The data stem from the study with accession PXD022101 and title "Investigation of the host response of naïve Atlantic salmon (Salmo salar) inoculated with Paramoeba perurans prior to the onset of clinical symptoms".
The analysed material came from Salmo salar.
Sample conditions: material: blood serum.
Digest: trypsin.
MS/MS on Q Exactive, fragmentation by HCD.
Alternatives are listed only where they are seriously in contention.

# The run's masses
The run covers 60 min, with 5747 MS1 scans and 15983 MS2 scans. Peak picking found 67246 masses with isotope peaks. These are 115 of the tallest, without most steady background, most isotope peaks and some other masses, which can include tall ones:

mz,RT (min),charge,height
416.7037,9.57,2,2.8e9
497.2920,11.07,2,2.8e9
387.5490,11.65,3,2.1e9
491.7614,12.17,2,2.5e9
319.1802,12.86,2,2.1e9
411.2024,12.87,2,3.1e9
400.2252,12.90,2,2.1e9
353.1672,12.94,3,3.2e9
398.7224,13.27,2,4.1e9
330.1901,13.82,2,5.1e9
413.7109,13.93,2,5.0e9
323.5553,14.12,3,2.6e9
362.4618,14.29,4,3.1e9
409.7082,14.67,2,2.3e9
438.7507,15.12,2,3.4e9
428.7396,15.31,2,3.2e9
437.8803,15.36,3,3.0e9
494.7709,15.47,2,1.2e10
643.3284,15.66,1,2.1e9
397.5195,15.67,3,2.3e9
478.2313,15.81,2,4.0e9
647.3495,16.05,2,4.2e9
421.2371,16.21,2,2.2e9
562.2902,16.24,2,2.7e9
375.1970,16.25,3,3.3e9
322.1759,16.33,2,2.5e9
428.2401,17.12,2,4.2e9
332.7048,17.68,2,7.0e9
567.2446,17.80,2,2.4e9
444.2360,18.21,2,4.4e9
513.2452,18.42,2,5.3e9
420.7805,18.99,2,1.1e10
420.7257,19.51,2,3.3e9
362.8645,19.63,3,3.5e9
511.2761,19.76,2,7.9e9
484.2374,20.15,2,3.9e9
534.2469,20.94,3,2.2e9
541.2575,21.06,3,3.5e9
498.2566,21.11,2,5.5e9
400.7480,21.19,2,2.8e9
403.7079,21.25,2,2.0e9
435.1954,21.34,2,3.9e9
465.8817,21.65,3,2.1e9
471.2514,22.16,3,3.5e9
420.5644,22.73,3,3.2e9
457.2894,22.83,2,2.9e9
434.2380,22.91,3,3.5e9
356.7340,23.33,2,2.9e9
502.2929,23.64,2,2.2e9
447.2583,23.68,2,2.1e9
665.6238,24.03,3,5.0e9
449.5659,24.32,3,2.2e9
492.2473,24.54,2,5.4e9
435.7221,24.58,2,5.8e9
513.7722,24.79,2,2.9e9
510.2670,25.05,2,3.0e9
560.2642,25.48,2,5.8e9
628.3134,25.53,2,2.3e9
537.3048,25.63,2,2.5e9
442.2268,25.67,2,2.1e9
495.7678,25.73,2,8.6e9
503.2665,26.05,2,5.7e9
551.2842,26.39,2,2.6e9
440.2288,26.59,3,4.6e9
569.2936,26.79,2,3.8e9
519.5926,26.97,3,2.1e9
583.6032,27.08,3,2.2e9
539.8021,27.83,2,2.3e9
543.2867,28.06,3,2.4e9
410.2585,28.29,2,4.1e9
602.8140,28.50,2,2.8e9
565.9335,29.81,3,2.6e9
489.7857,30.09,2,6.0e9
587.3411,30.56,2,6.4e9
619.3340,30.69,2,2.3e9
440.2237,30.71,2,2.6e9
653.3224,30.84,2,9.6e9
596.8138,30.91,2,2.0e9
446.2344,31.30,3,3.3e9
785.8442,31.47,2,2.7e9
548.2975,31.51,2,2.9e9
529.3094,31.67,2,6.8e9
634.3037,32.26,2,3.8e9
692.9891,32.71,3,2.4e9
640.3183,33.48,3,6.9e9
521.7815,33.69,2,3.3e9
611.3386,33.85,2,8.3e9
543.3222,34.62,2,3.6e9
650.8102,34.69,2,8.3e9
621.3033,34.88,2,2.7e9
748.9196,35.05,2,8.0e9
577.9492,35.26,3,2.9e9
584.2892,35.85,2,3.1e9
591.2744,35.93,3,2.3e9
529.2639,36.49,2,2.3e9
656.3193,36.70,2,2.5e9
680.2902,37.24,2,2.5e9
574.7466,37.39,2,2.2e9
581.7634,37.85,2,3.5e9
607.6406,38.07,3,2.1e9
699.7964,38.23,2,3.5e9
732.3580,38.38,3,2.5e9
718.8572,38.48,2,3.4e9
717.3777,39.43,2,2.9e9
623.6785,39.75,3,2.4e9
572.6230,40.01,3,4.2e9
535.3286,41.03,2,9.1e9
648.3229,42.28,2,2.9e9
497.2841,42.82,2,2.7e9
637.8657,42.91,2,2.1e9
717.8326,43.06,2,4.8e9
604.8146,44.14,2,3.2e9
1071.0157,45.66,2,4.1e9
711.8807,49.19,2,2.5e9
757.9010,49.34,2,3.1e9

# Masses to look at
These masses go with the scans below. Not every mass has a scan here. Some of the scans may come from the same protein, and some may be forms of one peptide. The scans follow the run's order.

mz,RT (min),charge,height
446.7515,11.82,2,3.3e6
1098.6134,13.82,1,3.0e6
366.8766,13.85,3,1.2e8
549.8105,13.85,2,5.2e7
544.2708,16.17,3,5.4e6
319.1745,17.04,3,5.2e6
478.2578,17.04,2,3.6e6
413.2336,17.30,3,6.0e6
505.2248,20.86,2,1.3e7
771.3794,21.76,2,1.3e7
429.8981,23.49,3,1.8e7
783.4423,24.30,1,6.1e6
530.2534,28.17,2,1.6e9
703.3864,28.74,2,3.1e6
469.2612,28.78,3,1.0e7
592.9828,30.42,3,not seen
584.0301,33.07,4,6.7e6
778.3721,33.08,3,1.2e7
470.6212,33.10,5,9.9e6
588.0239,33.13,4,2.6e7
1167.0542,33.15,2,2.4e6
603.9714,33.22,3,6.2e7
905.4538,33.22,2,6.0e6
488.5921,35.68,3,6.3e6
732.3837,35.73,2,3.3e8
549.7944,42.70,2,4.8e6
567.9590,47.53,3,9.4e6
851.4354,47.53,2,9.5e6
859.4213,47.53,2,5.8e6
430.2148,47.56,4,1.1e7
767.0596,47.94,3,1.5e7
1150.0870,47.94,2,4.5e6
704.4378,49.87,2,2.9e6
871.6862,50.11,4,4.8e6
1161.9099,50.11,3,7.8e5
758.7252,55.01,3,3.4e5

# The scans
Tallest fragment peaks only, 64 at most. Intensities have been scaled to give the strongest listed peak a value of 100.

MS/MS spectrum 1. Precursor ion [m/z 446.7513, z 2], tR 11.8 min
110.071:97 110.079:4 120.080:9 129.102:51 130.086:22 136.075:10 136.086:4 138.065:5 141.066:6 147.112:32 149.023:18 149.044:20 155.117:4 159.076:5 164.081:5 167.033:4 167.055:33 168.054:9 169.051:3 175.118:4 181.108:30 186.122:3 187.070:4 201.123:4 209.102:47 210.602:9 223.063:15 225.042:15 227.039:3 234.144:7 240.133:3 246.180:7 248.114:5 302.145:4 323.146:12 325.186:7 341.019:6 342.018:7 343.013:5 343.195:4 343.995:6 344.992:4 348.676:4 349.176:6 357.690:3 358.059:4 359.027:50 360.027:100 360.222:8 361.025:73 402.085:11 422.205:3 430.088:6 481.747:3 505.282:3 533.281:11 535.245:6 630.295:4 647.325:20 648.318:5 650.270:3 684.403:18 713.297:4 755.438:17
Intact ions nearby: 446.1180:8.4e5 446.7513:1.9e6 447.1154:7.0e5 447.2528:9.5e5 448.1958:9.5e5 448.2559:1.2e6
Interpretation: HAGGPLNVK [0.99]
Ions assigned:
imm(H): 110.071
y1-H2O: 129.102
y1-NH3: 130.086
y1: 147.112
a2: 181.108
b2: 209.102
b5(2+): 210.602
y2: 246.180
b3-H2O: 248.114
b4: 323.146
internal-PLN: 325.186
y3-NH3: 343.195
y3: 360.222
b6: 533.281
b7-NH3: 630.295
b7: 647.325
y7: 684.403
y8: 755.438

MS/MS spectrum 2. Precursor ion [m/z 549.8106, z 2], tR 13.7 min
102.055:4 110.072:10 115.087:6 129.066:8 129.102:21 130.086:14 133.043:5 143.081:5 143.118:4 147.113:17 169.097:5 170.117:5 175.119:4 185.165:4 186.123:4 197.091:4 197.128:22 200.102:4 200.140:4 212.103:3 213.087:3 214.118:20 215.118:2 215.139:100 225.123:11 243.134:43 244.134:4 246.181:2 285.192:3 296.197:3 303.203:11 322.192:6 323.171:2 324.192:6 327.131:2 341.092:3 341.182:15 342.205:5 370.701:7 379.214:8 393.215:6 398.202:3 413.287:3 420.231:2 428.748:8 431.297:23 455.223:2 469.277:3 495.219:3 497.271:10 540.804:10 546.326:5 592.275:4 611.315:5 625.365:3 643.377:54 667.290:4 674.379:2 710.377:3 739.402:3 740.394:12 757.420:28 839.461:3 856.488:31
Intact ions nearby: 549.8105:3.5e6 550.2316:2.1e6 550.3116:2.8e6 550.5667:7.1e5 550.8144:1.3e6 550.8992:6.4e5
Interpretation: EIVNPDKGVK [0.99]
Ions assigned:
a1: 102.055
y1-H2O: 129.102
y1-NH3: 130.086
y1: 147.113
internal-KG: 186.123
internal-NP: 212.103
internal-PD: 213.087
internal-VN: 214.118
a2: 215.139
b2-H2O: 225.123
b2: 243.134
y2: 246.181
y3-H2O: 285.192
y3: 303.203
y6(2+): 322.192
b3-H2O: 324.192
internal-NPD: 327.131
internal-PDK: 341.182
b3: 342.205
y7-NH3(2+): 370.701
y7(2+): 379.214
internal-PDKG: 398.202
y4-H2O: 413.287
y8-NH3(2+): 420.231
y8(2+): 428.748
y4: 431.297
internal-NPDK: 455.223
internal-PDKGV: 497.271
prec-H2O(2+): 540.804
y5: 546.326
y6-H2O: 625.365
y6: 643.377
y7-H2O: 739.402
y7-NH3: 740.394
y7: 757.420
y8-NH3: 839.461
y8: 856.488

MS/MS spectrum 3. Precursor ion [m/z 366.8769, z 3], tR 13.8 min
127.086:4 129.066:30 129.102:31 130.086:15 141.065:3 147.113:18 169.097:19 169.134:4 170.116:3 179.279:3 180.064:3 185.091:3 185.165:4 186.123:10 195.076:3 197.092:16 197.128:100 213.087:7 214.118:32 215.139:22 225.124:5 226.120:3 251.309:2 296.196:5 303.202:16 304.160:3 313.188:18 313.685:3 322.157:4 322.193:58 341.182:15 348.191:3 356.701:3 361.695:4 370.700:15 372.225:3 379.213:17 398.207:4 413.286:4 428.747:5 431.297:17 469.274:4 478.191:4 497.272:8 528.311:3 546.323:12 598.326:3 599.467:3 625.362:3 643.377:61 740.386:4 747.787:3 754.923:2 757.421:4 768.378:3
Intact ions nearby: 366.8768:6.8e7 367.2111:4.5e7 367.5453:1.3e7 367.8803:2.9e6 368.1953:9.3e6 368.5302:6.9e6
The same neutral mass as scan 2, at another charge and at about the same time. Recurring here: that scan's y3, y4, y5, y6, y6(2+), y7, y7(2+) and y8(2+).
Interpretation: EIVNPDKGVK [0.99]
Ions assigned:
y1-H2O: 129.102
y1-NH3: 130.086
y1: 147.113
internal-PD-CO: 185.091
internal-KG: 186.123
internal-PD: 213.087
internal-VN: 214.118
a2: 215.139
b2-H2O: 225.124
y3: 303.202
y6-H2O(2+): 313.188
y6(2+): 322.193
internal-PDK: 341.182
y7-NH3(2+): 370.700
y7(2+): 379.213
y4-H2O: 413.286
y8(2+): 428.747
y4: 431.297
internal-PDKGV: 497.272
y5-H2O: 528.311
y5: 546.323
y6-H2O: 625.362
y6: 643.377
y7-NH3: 740.386
y7: 757.421

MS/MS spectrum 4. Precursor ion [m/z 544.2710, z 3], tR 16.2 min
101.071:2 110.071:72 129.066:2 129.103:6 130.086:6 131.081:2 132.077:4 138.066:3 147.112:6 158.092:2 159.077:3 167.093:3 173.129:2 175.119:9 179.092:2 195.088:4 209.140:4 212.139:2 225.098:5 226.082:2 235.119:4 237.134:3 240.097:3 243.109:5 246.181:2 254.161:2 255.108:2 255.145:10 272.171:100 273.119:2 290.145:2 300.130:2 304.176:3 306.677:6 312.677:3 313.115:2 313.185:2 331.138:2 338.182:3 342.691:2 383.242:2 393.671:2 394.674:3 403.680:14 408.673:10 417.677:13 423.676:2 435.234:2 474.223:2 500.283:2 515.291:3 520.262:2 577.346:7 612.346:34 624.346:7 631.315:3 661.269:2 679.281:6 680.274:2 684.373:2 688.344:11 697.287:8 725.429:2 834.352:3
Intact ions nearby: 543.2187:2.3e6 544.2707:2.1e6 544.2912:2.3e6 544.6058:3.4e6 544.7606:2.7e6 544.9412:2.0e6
Interpretation: HGGEQTSHIPSEVPR [0.99]
Ions assigned:
imm(Q): 101.071
imm(H): 110.071
y1-NH3: 158.092
a2: 167.093
y1: 175.119
b2: 195.088
y2-H2O: 254.161
b5(2+): 255.108
y2-NH3: 255.145
y2: 272.171
y6(2+): 342.691
b8-H2O(2+): 408.673
b8(2+): 417.677
b9(2+): 474.223
y4: 500.283
b7-H2O: 679.281
b7-NH3: 680.274
y6: 684.373
b7: 697.287
b8: 834.352
Likely also present: HSLPPHPTHVLGEGHPPHVK [z=4] - y1 147.112, b2 225.098, y2 246.181, b3 338.182, y3 383.242, b4 435.234, y5 577.346

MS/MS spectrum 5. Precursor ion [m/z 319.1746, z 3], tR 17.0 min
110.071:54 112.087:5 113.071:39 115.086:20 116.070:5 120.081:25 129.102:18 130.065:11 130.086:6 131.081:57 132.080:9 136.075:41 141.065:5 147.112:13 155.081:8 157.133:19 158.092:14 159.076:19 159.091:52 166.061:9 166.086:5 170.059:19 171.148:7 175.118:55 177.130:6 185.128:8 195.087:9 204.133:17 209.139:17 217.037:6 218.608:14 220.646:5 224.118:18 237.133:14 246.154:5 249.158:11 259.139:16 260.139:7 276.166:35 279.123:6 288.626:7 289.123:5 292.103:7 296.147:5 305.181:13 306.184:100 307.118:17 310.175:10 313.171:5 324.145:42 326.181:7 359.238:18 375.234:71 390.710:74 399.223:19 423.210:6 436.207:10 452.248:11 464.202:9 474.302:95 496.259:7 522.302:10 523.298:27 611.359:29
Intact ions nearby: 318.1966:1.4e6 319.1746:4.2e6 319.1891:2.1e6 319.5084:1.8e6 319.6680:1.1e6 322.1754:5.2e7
Interpretation: GTWHVVTR [0.99]
Ions assigned:
imm(H): 110.071
imm(R-NH3): 112.087
a2: 131.081
b2-H2O: 141.065
y1-NH3: 158.092
b2: 159.076
imm(W): 159.091
y1: 175.118
internal-HV-CO: 209.139
internal-HV: 237.133
y2-NH3: 259.139
y2: 276.166
y5(2+): 306.184
prec-H2O(3+): 313.171
internal-WH: 324.145
y3: 375.234
y6-NH3(2+): 390.710
y6(2+): 399.223
internal-WHV: 423.210
b4-H2O: 464.202
y4: 474.302
y5: 611.359

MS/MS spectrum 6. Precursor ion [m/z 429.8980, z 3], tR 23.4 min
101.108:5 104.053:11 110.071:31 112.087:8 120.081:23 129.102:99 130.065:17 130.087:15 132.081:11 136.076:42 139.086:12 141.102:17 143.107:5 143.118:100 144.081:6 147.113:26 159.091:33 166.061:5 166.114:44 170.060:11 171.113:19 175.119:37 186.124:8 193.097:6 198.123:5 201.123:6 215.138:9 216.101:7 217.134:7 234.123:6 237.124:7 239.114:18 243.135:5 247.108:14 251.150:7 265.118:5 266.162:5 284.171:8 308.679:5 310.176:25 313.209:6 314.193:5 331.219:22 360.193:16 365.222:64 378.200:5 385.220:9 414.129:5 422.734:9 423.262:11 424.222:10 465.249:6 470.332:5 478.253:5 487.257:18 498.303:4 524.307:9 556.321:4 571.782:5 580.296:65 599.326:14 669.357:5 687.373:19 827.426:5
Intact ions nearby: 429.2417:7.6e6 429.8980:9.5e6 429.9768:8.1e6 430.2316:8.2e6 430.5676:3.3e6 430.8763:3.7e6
Interpretation: KWEDIGLDRR [0.99]
Ions assigned:
a1: 101.108
imm(R-NH3): 112.087
imm(W): 159.091
y2(2+): 166.114
y1: 175.119
y5(2+): 308.679
y2-H2O: 313.209
y2-NH3: 314.193
y2: 331.219
y6(2+): 365.222
internal-LDR: 385.220
y7(2+): 422.734
prec-NH3(3+): 424.222
y8-H2O(2+): 478.253
y8(2+): 487.257
y9-NH3(2+): 571.782
y9(2+): 580.296
y5-NH3: 599.326

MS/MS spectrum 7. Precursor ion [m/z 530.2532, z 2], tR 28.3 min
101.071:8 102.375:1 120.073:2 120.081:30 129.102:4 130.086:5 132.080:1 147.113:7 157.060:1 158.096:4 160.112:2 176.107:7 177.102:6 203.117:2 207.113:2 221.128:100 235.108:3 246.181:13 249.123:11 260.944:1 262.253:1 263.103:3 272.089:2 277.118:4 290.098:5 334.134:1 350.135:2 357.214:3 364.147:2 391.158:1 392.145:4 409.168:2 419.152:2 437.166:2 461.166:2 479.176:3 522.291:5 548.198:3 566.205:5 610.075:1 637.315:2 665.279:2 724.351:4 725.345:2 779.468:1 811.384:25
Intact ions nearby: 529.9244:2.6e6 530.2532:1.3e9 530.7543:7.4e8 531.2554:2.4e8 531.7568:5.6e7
Interpretation: TFSSDFEVK [0.99]
Ions assigned:
imm(F): 120.081
y1-H2O: 129.102
y1-NH3: 130.086
y1: 147.113
internal-FS-CO: 207.113
a2: 221.128
internal-FS: 235.108
y2: 246.181
b2: 249.123
internal-DF: 263.103
internal-SSD-H2O: 272.089
internal-FE: 277.118
internal-SSD: 290.098
internal-SDF: 350.135
y3-H2O: 357.214
internal-DFE: 392.145
internal-FSSD: 437.166
internal-SDFE: 479.176
y4: 522.291
y5: 637.315
y6: 724.351
y7: 811.384

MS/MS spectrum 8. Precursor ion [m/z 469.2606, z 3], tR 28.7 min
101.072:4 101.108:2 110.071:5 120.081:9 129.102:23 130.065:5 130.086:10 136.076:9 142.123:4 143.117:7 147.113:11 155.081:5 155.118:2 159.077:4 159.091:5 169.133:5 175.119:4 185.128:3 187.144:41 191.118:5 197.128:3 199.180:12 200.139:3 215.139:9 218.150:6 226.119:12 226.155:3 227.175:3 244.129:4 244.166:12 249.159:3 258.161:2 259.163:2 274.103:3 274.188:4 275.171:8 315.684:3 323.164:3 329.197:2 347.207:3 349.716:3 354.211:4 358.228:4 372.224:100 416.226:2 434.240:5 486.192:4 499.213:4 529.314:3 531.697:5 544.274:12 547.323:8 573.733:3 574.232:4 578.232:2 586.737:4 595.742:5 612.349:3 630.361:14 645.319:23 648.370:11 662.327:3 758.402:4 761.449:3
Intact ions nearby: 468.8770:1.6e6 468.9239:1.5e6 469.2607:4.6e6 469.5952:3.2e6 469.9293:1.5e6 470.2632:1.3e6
Interpretation: KAFSLTITGDPGAK [0.99]
Ions assigned:
a1: 101.108
imm(F): 120.081
y1-H2O: 129.102
y1-NH3: 130.086
y1: 147.113
internal-PG: 155.081
internal-TG: 159.077
internal-LT-CO: 187.144
internal-LT-H2O: 197.128
b2: 200.139
internal-LT: 215.139
y2: 218.150
internal-PGA: 226.119
y5(2+): 244.129
internal-TGD: 274.103
y3: 275.171
b6-H2O(2+): 315.684
y7(2+): 323.164
b3-H2O: 329.197
b3: 347.207
y4-H2O: 354.211
y4: 372.224
b4-H2O: 416.226
b4: 434.240
b5-H2O: 529.314
y6: 544.274
b5: 547.323
b6-H2O: 630.361
y7: 645.319
b6: 648.370
y8: 758.402
b7: 761.449

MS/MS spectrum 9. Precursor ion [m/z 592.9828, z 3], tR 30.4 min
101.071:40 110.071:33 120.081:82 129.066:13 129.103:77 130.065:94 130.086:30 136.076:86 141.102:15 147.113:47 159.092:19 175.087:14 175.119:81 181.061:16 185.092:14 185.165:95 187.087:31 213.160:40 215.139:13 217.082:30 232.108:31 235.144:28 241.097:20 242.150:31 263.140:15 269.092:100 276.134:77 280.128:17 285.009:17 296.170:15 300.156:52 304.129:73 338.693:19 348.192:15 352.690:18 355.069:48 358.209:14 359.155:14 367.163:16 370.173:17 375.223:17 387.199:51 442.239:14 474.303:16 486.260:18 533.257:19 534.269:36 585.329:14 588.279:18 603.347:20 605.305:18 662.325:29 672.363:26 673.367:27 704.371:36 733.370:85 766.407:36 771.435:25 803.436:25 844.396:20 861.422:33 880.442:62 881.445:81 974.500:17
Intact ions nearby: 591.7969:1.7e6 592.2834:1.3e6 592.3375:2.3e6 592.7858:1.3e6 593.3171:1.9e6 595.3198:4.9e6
Interpretation: QK(+57.02)QYVVLQAQFPDR [0.55]; (+57.02)-QKQYVVLQAQFPDR [0.15]
Ions assigned, taking the likeliest candidate:
a1: 101.071
imm(F): 120.081
imm(Y): 136.076
y1: 175.119
b2-H2O: 296.170
b5(2+): 352.690
y3-NH3: 370.173
y3: 387.199
b3: 442.239
y4: 534.269
b4-NH3: 588.279
b4: 605.305
y5: 662.325
b5: 704.371
y6: 733.370
b6: 803.436
y7-NH3: 844.396
y7: 861.422
y8: 974.500

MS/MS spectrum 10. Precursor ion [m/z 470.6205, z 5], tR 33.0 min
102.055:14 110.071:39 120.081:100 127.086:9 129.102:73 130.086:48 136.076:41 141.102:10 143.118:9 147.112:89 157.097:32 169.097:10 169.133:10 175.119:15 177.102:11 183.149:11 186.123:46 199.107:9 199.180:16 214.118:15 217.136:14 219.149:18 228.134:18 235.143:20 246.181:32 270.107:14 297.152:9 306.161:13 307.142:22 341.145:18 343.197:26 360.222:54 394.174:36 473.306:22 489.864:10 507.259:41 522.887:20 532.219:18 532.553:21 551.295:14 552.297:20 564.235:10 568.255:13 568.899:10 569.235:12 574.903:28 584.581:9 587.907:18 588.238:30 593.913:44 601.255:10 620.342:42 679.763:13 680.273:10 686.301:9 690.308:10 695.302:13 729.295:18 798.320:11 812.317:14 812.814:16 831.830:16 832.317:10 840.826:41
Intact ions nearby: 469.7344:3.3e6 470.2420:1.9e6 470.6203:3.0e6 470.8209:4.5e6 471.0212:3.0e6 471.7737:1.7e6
Interpretation: VGSNENIFVESQDHAGGPLNVK with a calcium ion in place of two protons (+37.947 Da) (unlocalised) [0.40]
Ions assigned:
imm(E): 102.055
imm(H): 110.071
imm(F): 120.081
a2: 129.102
y1-NH3: 130.086
y1: 147.112
b2: 157.097
y2: 246.181
b4-NH3: 341.145
y3-NH3: 343.197
y3: 360.222
y4: 473.306
b6: 601.255
y13-H2O(2+): 686.301
y13(2+): 695.302

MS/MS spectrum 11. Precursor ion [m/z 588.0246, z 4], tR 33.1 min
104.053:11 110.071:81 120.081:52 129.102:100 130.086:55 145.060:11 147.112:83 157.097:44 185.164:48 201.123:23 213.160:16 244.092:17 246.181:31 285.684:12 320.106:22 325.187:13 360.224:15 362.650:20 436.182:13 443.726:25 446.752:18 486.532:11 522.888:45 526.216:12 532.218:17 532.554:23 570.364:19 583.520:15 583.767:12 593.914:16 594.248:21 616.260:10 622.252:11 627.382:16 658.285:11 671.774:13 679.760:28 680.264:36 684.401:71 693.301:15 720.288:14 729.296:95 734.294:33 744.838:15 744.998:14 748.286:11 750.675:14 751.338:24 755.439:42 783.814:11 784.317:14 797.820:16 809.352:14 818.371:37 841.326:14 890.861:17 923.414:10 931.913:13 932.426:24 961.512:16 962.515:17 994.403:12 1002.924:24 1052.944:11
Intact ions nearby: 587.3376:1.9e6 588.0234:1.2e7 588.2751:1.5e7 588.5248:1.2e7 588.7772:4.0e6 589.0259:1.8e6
Against scan 1, this peptide measures about 1456.58 Da heavier. The peaks in common include that scan's y1, y2, y3, y7 and y8.
Interpretation: VGSNENIFVESQDHAGGPLNVK with a calcium ion in place of two protons (+37.947 Da); the site is not settled [0.90]
Ions assigned:
imm(H): 110.071
imm(F): 120.081
a2: 129.102
y1-NH3: 130.086
internal-GS: 145.060
y1: 147.112
b2: 157.097
internal-NE: 244.092
y2: 246.181
y5(2+): 285.684
internal-PLN: 325.187
y3: 360.224
y9(2+): 446.752
y5: 570.364
prec-H2O(4+): 583.520
prec-NH3(4+): 583.767
y6: 627.382
y7: 684.401
y14(2+): 744.838
y21(3+): 750.675
y8: 755.439
b14(2+): 797.820
y15(2+): 818.371
y17-NH3(2+): 923.414

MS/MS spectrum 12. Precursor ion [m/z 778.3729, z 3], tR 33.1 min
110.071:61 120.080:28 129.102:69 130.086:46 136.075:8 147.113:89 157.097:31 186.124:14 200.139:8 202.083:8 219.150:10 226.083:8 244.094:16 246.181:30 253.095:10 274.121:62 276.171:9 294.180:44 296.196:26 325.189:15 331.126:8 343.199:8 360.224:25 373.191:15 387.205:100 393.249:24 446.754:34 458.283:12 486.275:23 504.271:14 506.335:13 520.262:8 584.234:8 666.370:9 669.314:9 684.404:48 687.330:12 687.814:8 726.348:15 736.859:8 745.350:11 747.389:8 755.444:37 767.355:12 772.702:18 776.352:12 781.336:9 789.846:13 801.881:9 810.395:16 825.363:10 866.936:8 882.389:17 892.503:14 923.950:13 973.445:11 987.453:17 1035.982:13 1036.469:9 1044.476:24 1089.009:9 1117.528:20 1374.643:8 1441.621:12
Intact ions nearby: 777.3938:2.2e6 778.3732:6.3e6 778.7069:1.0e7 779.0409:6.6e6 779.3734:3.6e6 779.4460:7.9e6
Relative to scan 11, the neutral mass is about 15.97 Da lighter. The peaks in common include that scan's b2, y1, y2, y3, y7, y8 and y9(2+). Moved by the same mass, divided by the ion's charge: that scan's b14(2+) to 789.846, y14(2+) to 736.859, y15(2+) to 810.395, y21(3+) to 745.350.
Interpretation: VGSNENIFVESQDHAGGPLNVK and a sodium ion in place of a proton (+21.982 Da), position not fixed by the fragments [0.90]
Ions assigned:
imm(H): 110.071
imm(F): 120.080
a2: 129.102
y1-NH3: 130.086
y1: 147.113
b2: 157.097
internal-SN: 202.083
internal-NE-H2O: 226.083
internal-NE: 244.094
y2: 246.181
internal-DH: 253.095
internal-PLN: 325.189
internal-SNE: 331.126
y3-NH3: 343.199
y3: 360.224
y9(2+): 446.754
y10(2+): 504.271
b6-NH3: 584.234
y7: 684.404
y13(2+): 687.330
y20(3+): 726.348
y14(2+): 736.859
y21(3+): 745.350
y8: 755.444
prec-NH3(3+): 772.702
b14-NH3(2+): 781.336
b14(2+): 789.846
y15-NH3(2+): 801.881
y15(2+): 810.395
b15(2+): 825.363
y16(2+): 866.936
b17(2+): 882.389
y9: 892.503
y17(2+): 923.950
b19(2+): 987.453
b20(2+): 1044.476
y20(2+): 1089.009
y21(2+): 1117.528
b13: 1441.621

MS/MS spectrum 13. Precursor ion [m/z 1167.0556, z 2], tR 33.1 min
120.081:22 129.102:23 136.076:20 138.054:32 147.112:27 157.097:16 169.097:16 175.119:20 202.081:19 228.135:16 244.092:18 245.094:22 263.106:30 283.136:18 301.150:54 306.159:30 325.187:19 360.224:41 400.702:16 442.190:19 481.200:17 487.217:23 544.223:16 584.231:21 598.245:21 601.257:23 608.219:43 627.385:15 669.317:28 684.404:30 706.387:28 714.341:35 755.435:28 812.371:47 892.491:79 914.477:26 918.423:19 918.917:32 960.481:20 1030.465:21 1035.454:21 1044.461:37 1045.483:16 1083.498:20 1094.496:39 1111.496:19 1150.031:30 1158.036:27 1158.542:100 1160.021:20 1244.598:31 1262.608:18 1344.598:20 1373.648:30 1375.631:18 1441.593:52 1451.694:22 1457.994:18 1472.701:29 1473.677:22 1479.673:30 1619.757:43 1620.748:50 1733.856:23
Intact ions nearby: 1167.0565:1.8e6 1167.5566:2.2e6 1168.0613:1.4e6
The same neutral mass as scan 12, in a different charge state and at about the same time. A modification may sit on another residue here, which would move the fragments between the two sites. Shared peaks include scan 12's b2, b13, b20(2+), y1, y3, y7, y8 and y9.
Interpretation: VGSNENIFVESQDHAGGPLNVK with a sodium ion in place of a proton (+21.982 Da); the site is not settled [0.90]
Ions assigned:
imm(F): 120.081
a2: 129.102
y1: 147.112
b2: 157.097
internal-SN: 202.081
internal-NI: 228.135
internal-NE: 244.092
internal-PLN: 325.187
y3: 360.224
b5: 487.217
b6-NH3: 584.231
b6: 601.257
y6: 627.385
y7: 684.404
b7: 714.341
y8: 755.435
y9: 892.491
b9: 960.481
b20-H2O(2+): 1035.454
b20(2+): 1044.461
y19(2+): 1045.483
prec-H2O(2+): 1158.036
prec-NH3(2+): 1158.542
y12: 1244.598
y13: 1373.648
b13: 1441.593
y14: 1472.701
y15: 1619.757
y15 isotope: 1620.748

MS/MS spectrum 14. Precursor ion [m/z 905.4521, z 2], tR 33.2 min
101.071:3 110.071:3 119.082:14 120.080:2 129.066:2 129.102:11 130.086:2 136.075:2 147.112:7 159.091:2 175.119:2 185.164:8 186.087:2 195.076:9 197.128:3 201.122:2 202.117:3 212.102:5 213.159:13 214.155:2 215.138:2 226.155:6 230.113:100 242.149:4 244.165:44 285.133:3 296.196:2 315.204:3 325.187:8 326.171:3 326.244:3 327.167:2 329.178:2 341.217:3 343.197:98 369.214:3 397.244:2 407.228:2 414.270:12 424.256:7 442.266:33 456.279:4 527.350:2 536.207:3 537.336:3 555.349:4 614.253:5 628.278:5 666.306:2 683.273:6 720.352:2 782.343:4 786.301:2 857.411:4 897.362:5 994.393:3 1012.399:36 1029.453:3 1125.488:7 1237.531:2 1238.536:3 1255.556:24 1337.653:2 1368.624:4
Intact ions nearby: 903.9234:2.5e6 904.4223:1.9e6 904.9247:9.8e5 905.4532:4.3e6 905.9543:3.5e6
Interpretation: TQLVIPEGDHFVDDPK [0.99]
Ions assigned:
imm(Q): 101.071
imm(H): 110.071
imm(F): 120.080
y1-H2O: 129.102
y1-NH3: 130.086
y1: 147.112
internal-LV-CO: 185.164
a2: 202.117
b2-H2O: 212.102
internal-LV: 213.159
internal-QL-CO: 214.155
y2-H2O: 226.155
b2: 230.113
internal-QL: 242.149
y2: 244.165
internal-HF: 285.133
a3: 315.204
b3-H2O: 325.187
b3-NH3: 326.171
internal-LVI: 326.244
internal-QLV: 341.217
b3: 343.197
a4: 414.270
b4-H2O: 424.256
b4: 442.266
a5: 527.350
internal-PEGDH: 536.207
b5-H2O: 537.336
b5: 555.349
y11(2+): 628.278
internal-PEGDHF: 683.273
y6: 720.352
y7: 857.411
y9: 1029.453
y11-NH3: 1238.536
y11: 1255.556

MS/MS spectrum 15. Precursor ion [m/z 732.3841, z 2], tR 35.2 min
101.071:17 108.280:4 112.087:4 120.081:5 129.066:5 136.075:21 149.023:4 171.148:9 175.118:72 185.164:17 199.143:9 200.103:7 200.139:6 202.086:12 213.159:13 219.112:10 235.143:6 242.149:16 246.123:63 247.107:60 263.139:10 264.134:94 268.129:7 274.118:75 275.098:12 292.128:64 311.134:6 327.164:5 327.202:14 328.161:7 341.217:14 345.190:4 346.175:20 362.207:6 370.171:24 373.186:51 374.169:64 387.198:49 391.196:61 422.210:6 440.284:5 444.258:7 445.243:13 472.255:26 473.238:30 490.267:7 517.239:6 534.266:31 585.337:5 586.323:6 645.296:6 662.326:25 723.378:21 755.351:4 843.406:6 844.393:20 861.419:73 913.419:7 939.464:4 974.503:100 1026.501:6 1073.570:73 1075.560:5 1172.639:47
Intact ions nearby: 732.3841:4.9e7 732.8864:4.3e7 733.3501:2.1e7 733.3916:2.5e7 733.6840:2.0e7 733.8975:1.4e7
Interpretation: QYVVLQAQFPDR [0.99]
Ions assigned:
a1: 101.071
imm(R-NH3): 112.087
imm(F): 120.081
imm(Y): 136.075
internal-VV-CO: 171.148
y1: 175.118
internal-VL-CO: 185.164
internal-VV: 199.143
internal-QA: 200.103
internal-VL: 213.159
internal-YV-CO: 235.143
internal-LQ: 242.149
internal-YV: 263.139
a2: 264.134
b2-H2O: 274.118
b2: 292.128
internal-QAQ: 328.161
internal-VLQ: 341.217
internal-YVV: 362.207
y3-NH3: 370.171
b3-H2O: 373.186
b3-NH3: 374.169
y3: 387.198
b3: 391.196
y7-H2O(2+): 422.210
internal-VVLQ: 440.284
b4-H2O: 472.255
b4-NH3: 473.238
b4: 490.267
y4-NH3: 517.239
y4: 534.266
b5-H2O: 585.337
b5-NH3: 586.323
y5-NH3: 645.296
y5: 662.326
prec-H2O(2+): 723.378
y7-H2O: 843.406
y7-NH3: 844.393
y7: 861.419
y8: 974.503
y9: 1073.570
y10: 1172.639

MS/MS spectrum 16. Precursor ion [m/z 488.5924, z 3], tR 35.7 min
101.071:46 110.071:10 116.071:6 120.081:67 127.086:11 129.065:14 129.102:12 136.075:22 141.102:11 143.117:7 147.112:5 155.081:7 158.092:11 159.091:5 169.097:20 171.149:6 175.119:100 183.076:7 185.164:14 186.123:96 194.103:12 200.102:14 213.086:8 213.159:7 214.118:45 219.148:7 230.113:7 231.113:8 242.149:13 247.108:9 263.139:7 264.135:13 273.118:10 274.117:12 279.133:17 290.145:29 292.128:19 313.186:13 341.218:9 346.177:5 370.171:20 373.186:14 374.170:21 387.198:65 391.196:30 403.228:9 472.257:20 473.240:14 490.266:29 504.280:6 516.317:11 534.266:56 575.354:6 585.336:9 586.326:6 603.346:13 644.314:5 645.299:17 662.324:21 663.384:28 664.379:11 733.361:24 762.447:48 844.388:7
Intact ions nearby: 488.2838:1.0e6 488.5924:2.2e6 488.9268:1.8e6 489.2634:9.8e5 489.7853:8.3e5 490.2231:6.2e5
Same neutral mass as scan 15, at another charge. Recurring here: that scan's b2, b3, b4, y1, y3, y4 and y5.
Interpretation: QYVVLQAQFPDR [0.99]
Ions assigned:
a1: 101.071
imm(F): 120.081
imm(Y): 136.075
y1-NH3: 158.092
y1: 175.119
internal-VL-CO: 185.164
y3(2+): 194.103
internal-QA: 200.102
internal-PD: 213.086
internal-VL: 213.159
internal-LQ: 242.149
internal-YV: 263.139
a2: 264.135
y2-NH3: 273.118
b2-H2O: 274.117
y2: 290.145
b2: 292.128
internal-LQA: 313.186
internal-VLQ: 341.218
y3-NH3: 370.171
b3-H2O: 373.186
b3-NH3: 374.170
y3: 387.198
b3: 391.196
b4-H2O: 472.257
b4-NH3: 473.240
b4: 490.266
y4: 534.266
a5: 575.354
b5-H2O: 585.336
b5-NH3: 586.326
b5: 603.346
y5-H2O: 644.314
y5-NH3: 645.299
y5: 662.324
y6: 733.361
y7-NH3: 844.388

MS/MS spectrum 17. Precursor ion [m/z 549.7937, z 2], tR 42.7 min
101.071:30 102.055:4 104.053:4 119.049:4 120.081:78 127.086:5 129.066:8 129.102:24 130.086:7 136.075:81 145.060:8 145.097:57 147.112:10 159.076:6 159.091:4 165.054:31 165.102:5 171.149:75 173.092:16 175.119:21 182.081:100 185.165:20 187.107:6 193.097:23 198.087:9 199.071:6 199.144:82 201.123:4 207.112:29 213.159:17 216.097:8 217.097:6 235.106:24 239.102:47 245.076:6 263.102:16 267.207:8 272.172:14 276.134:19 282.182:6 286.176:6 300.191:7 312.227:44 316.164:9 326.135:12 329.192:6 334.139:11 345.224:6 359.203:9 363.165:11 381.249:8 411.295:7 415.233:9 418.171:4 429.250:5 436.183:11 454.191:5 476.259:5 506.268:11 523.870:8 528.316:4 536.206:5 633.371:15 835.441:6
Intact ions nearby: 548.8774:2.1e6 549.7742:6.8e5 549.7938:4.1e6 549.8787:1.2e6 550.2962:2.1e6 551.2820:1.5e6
Interpretation: VVLVSFQSGY [0.99]
Ions assigned:
imm(Q): 101.071
imm(F): 120.081
imm(Y): 136.075
internal-SG: 145.060
a2: 171.149
y1: 182.081
internal-VL-CO: 185.165
internal-VS: 187.107
internal-QS-H2O: 198.087
b2: 199.144
internal-SF-CO: 207.112
internal-VL: 213.159
internal-QS: 216.097
internal-SF-H2O: 217.097
internal-SF: 235.106
y2: 239.102
internal-FQ: 276.134
internal-LVS-H2O: 282.182
internal-LVS: 300.191
b3: 312.227
y3: 326.135
internal-SFQ: 363.165
b4: 411.295
y4-H2O: 436.183
y4: 454.191

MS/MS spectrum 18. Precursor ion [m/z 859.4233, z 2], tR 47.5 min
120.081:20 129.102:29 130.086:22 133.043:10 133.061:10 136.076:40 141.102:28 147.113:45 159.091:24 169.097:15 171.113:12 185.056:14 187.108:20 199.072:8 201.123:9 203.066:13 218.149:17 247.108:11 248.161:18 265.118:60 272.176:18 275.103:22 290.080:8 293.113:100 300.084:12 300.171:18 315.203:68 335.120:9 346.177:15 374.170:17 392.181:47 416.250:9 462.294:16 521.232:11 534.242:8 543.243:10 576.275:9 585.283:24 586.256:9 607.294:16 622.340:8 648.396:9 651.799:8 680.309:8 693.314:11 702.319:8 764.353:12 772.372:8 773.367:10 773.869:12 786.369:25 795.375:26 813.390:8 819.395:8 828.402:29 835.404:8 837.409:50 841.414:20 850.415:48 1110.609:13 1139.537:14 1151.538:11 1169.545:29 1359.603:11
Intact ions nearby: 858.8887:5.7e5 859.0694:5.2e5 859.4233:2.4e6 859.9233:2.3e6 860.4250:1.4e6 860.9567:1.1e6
Interpretation: EYVLPSFEVSLTPAK with a potassium ion in place of a proton (+37.956 Da) (unlocalised) [0.90]
Ions assigned:
imm(F): 120.081
y1-H2O: 129.102
y1-NH3: 130.086
imm(Y): 136.076
internal-PA-CO: 141.102
y1: 147.113
internal-PA: 169.097
internal-VS: 187.108
y2-NH3: 201.123
y2: 218.149
a2: 265.118
b2-H2O: 275.103
b2: 293.113
y3: 315.203
b3-H2O: 374.170
b3: 392.181
y4: 416.250
y11(2+): 607.294
prec-H2O(2+): 850.415

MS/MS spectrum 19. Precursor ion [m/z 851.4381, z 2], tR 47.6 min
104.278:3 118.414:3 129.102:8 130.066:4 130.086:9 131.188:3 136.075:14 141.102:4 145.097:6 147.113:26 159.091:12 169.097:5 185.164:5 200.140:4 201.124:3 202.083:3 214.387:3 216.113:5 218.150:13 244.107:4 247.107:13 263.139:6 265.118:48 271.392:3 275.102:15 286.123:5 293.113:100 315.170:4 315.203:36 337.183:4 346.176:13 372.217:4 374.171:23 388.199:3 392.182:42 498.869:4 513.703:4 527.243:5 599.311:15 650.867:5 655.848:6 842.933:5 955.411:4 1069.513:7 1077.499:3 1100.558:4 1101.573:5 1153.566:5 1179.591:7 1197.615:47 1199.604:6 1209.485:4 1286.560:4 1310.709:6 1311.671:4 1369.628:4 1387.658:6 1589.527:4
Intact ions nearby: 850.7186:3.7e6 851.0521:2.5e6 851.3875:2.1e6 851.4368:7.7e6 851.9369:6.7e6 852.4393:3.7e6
Relative to scan 18, the neutral mass is about 15.97 Da lighter. Recurring here: that scan's b2, b3, y1, y2 and y3. Moved by the same mass, divided by the ion's charge: that scan's y11(2+) to 599.311.
Interpretation: EYVLPSFEVSLTPAK + a sodium ion in place of a proton (+21.982 Da) (site open) [0.90]
Ions assigned:
y1-H2O: 129.102
y1-NH3: 130.086
imm(Y): 136.075
internal-PA-CO: 141.102
y1: 147.113
internal-PA: 169.097
y2-H2O: 200.140
y2-NH3: 201.124
y2: 218.150
internal-YV: 263.139
a2: 265.118
b2-H2O: 275.102
b2: 293.113
y3: 315.203
b3-H2O: 374.171
b3: 392.182
y11(2+): 599.311
y12(2+): 655.848
prec-NH3(2+): 842.933
y10: 1100.558
y11-H2O: 1179.591
y11: 1197.615
y12: 1310.709
b12: 1387.658

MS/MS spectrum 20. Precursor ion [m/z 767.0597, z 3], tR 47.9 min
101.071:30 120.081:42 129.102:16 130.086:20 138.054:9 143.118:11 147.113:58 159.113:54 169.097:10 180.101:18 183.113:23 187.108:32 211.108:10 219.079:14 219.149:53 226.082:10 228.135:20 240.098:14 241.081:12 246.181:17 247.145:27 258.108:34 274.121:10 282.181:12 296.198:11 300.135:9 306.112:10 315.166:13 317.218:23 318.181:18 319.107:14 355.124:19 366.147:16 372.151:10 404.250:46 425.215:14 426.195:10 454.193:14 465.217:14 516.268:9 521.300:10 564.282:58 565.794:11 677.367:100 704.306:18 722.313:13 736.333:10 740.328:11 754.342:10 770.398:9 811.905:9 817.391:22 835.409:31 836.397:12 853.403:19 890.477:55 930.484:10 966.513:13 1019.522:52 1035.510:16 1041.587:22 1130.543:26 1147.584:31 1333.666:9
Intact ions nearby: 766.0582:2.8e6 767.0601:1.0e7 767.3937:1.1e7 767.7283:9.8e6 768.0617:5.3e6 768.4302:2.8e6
Interpretation: VFAM(+15.99)SSTLISVQENVLC(+57.02)SAVK [0.99]
Ions assigned:
imm(Q): 101.071
imm(F): 120.081
y1-H2O: 129.102
y1-NH3: 130.086
y1: 147.113
y3(2+): 159.113
internal-SV-H2O: 169.097
internal-SV: 187.108
internal-AM(+15.99): 219.079
a2: 219.149
internal-VQ: 228.135
internal-QE-H2O: 240.098
y2: 246.181
b2: 247.145
internal-QE: 258.108
internal-LC(+57.02): 274.121
internal-AM(+15.99)S: 306.112
internal-SVQ: 315.166
y3: 317.218
b3: 318.181
internal-C(+57.02)SA: 319.107
internal-FAM(+15.99): 366.147
internal-QEN: 372.151
y4: 404.250
b4: 465.217
y5: 564.282
y6: 677.367
b7-H2O: 722.313
b7: 740.328
b8-H2O: 835.409
y8: 890.477
y9: 1019.522
b10-H2O: 1035.510
y10-NH3: 1130.543
y10: 1147.584

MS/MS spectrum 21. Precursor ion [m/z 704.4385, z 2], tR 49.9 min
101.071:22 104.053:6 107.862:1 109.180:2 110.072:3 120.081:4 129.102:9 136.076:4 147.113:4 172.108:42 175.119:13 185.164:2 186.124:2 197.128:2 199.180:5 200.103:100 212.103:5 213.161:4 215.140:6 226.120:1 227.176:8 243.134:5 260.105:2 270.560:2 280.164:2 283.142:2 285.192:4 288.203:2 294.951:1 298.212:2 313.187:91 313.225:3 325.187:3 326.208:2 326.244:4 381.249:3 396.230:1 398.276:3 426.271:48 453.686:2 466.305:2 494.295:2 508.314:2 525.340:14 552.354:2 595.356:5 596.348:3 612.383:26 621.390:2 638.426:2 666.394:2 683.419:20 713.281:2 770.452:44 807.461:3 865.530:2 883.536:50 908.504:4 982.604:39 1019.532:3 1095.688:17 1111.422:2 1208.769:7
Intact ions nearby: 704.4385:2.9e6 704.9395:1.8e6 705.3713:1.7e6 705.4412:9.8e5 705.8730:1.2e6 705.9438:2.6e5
Interpretation: GAALLVLSAPNLLR [0.99]
Ions assigned:
a2: 101.071
a3: 172.108
y1: 175.119
internal-LV-CO: 185.164
internal-LL-CO: 199.180
b3: 200.103
internal-PN: 212.103
internal-LV: 213.161
internal-LL: 227.176
internal-APN: 283.142
a4: 285.192
y2: 288.203
internal-ALL: 298.212
b4: 313.187
internal-PNL: 325.187
internal-LLV: 326.244
a5: 398.276
b5: 426.271
b6: 525.340
y5-NH3: 595.356
y5: 612.383
b7: 638.426
y6-NH3: 666.394
y6: 683.419
y7: 770.452
y8-H2O: 865.530
y8: 883.536
y9: 982.604
y10: 1095.688
y11: 1208.769

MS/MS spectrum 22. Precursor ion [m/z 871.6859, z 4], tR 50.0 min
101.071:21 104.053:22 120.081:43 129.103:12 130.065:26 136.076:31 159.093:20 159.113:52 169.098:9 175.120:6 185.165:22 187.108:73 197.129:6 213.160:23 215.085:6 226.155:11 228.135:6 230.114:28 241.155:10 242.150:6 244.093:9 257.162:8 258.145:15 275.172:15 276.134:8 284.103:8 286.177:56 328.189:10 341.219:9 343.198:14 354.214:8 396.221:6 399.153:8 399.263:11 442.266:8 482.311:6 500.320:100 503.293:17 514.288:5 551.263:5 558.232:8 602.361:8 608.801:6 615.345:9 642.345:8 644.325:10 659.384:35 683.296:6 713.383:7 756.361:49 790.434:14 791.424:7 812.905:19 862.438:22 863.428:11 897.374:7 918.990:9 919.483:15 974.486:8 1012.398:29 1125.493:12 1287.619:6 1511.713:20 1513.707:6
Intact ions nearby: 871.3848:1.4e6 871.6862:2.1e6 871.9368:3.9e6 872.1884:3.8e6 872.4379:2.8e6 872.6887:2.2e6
Interpretation: SVVLDQANNFQAMTQLVIPEGDHFVDDPKQK [0.90]
Ions assigned:
imm(Q): 101.071
imm(M): 104.053
imm(F): 120.081
y1-H2O: 129.103
a2: 159.113
b2-H2O: 169.098
internal-VL-CO: 185.165
b2: 187.108
internal-VL: 213.160
internal-PK: 226.155
internal-TQ: 230.114
y4-NH3(2+): 242.150
internal-DQ: 244.093
y2-H2O: 257.162
y2-NH3: 258.145
y2: 275.172
internal-FQ: 276.134
b3: 286.177
internal-VLD: 328.189
internal-QLV: 341.219
internal-TQL: 343.198
internal-PKQ: 354.214
internal-PEGD: 399.153
b4: 399.263
internal-TQLV: 442.266
y4-H2O: 482.311
y4: 500.320
b5: 514.288
y5: 615.345
b6: 642.345
b7: 713.383
y13(2+): 756.361
y14(2+): 812.905
y15(2+): 862.438
y17-NH3(2+): 974.486
y13: 1511.713

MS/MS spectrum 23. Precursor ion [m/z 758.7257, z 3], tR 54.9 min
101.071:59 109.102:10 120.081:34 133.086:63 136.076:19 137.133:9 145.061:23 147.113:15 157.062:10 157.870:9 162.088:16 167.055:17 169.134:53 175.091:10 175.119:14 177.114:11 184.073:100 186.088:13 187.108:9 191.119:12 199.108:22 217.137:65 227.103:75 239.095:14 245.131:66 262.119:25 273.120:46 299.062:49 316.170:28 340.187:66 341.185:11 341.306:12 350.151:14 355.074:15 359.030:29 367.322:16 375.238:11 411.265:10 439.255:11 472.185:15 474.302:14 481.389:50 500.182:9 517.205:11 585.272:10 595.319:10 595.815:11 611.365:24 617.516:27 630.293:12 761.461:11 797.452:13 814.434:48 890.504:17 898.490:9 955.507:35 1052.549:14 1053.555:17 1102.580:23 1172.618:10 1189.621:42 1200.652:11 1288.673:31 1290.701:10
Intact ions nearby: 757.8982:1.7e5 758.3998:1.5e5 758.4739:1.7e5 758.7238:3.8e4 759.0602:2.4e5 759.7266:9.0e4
Against scan 5, this peptide measures about 1318.65 Da heavier. The peaks in common include that scan's y1, y3, y4 and y5.
Interpretation: SGQFNLPEIVSFGTWHVVTR [0.99]
Ions assigned:
imm(Q): 101.071
imm(F): 120.081
b2: 145.061
y1: 175.119
b3: 273.120
internal-LPE: 340.187
y3: 375.238
internal-PEIV: 439.255
y4: 474.302
b5-NH3: 517.205
y10(2+): 595.319
y5: 611.365
b6-NH3: 630.293
y6: 797.452
y14(2+): 814.434
y7: 898.490
y8: 955.507
y9: 1102.580
b11: 1172.618
y10: 1189.621
y11: 1288.673

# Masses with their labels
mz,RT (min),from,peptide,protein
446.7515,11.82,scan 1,HAGGPLNVK,Complement C3 (A0A1S3QRL5)
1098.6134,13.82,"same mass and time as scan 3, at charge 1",EIVNPDKGVK,Complement C3 (A0A1S3QRL5)
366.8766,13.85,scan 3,EIVNPDKGVK,Complement C3 (A0A1S3QRL5)
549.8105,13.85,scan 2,EIVNPDKGVK,Complement C3 (A0A1S3QRL5)
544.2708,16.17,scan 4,HGGEQTSHIPSEVPR,a variant or close relative of Complement C3 (A0A1S3QRL5)
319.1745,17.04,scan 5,GTWHVVTR,Complement C3 (A0A1S3QRL5)
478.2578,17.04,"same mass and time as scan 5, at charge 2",GTWHVVTR,Complement C3 (A0A1S3QRL5)
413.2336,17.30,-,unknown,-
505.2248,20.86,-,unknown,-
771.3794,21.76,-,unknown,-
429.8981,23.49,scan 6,KWEDIGLDRR,a variant or close relative of Complement C3 (A0A1S3QRL5)
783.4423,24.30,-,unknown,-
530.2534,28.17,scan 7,TFSSDFEVK,Complement C3 (A0A1S3QRL5)
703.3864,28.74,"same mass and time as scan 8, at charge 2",KAFSLTITGDPGAK,a variant or close relative of Complement C3 (A0A1S3QRL5)
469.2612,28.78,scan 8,KAFSLTITGDPGAK,a variant or close relative of Complement C3 (A0A1S3QRL5)
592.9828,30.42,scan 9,QK(+57.02)QYVVLQAQFPDR (uncertain),"Complement C3 (A0A1S3QRL5), if the peptide is right"
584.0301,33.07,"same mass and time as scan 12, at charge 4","VGSNENIFVESQDHAGGPLNVK and a sodium ion in place of a proton (+21.982 Da), position not fixed by the fragments",Complement C3 (A0A1S3QRL5)
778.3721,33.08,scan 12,VGSNENIFVESQDHAGGPLNVK with a sodium ion in place of a proton (+21.982 Da); the site is not settled,Complement C3 (A0A1S3QRL5)
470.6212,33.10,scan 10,"VGSNENIFVESQDHAGGPLNVK and a calcium ion in place of two protons (+37.947 Da), position not fixed by the fragments (only a guess)","Complement C3 (A0A1S3QRL5), if the peptide is right"
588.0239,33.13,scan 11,VGSNENIFVESQDHAGGPLNVK with a calcium ion in place of two protons (+37.947 Da) (unlocalised),Complement C3 (A0A1S3QRL5)
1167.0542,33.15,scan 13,VGSNENIFVESQDHAGGPLNVK with a sodium ion in place of a proton (+21.982 Da); the site is not settled,Complement C3 (A0A1S3QRL5)
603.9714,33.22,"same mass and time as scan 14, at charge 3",TQLVIPEGDHFVDDPK,Complement C3 (A0A1S3QRL5)
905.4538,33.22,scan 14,TQLVIPEGDHFVDDPK,Complement C3 (A0A1S3QRL5)
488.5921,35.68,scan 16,QYVVLQAQFPDR,Complement C3 (A0A1S3QRL5)
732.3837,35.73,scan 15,QYVVLQAQFPDR,Complement C3 (A0A1S3QRL5)
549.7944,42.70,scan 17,VVLVSFQSGY,Complement C3 (A0A1S3QRL5)
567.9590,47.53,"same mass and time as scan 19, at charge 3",EYVLPSFEVSLTPAK + a sodium ion in place of a proton (+21.982 Da) (site open),Complement C3 (A0A1S3QRL5)
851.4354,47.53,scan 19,EYVLPSFEVSLTPAK with a sodium ion in place of a proton (+21.982 Da) (unlocalised),Complement C3 (A0A1S3QRL5)
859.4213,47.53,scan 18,"EYVLPSFEVSLTPAK, carrying a potassium ion in place of a proton (+37.956 Da) at an undetermined site",Complement C3 (A0A1S3QRL5)
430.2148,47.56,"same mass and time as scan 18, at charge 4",EYVLPSFEVSLTPAK with a potassium ion in place of a proton (+37.956 Da) (unlocalised),Complement C3 (A0A1S3QRL5)
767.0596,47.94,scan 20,VFAM(+15.99)SSTLISVQENVLC(+57.02)SAVK,a variant or close relative of Complement C3 (A0A1S3QRL5)
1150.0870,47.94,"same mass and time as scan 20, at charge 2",VFAM(+15.99)SSTLISVQENVLC(+57.02)SAVK,a variant or close relative of Complement C3 (A0A1S3QRL5)
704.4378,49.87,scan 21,GAALLVLSAPNLLR,Complement C3 (A0A1S3QRL5)
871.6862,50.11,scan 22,SVVLDQANNFQAMTQLVIPEGDHFVDDPKQK,Complement C3 (A0A1S3QRL5)
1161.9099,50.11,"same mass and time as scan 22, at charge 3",SVVLDQANNFQAMTQLVIPEGDHFVDDPKQK,Complement C3 (A0A1S3QRL5)
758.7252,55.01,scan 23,SGQFNLPEIVSFGTWHVVTR,Complement C3 (A0A1S3QRL5)

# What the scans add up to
- Scans 1, 2, 3, 4, 5, 6, 7, 8, 11, 12, 13, 14, 15, 16, 17, 18, 19, 20, 21, 22 and 23: 16 peptides of Complement C3 (LOC106595495, A0A1S3QRL5) or of its close relatives. Scans 9 and 10 may belong here too.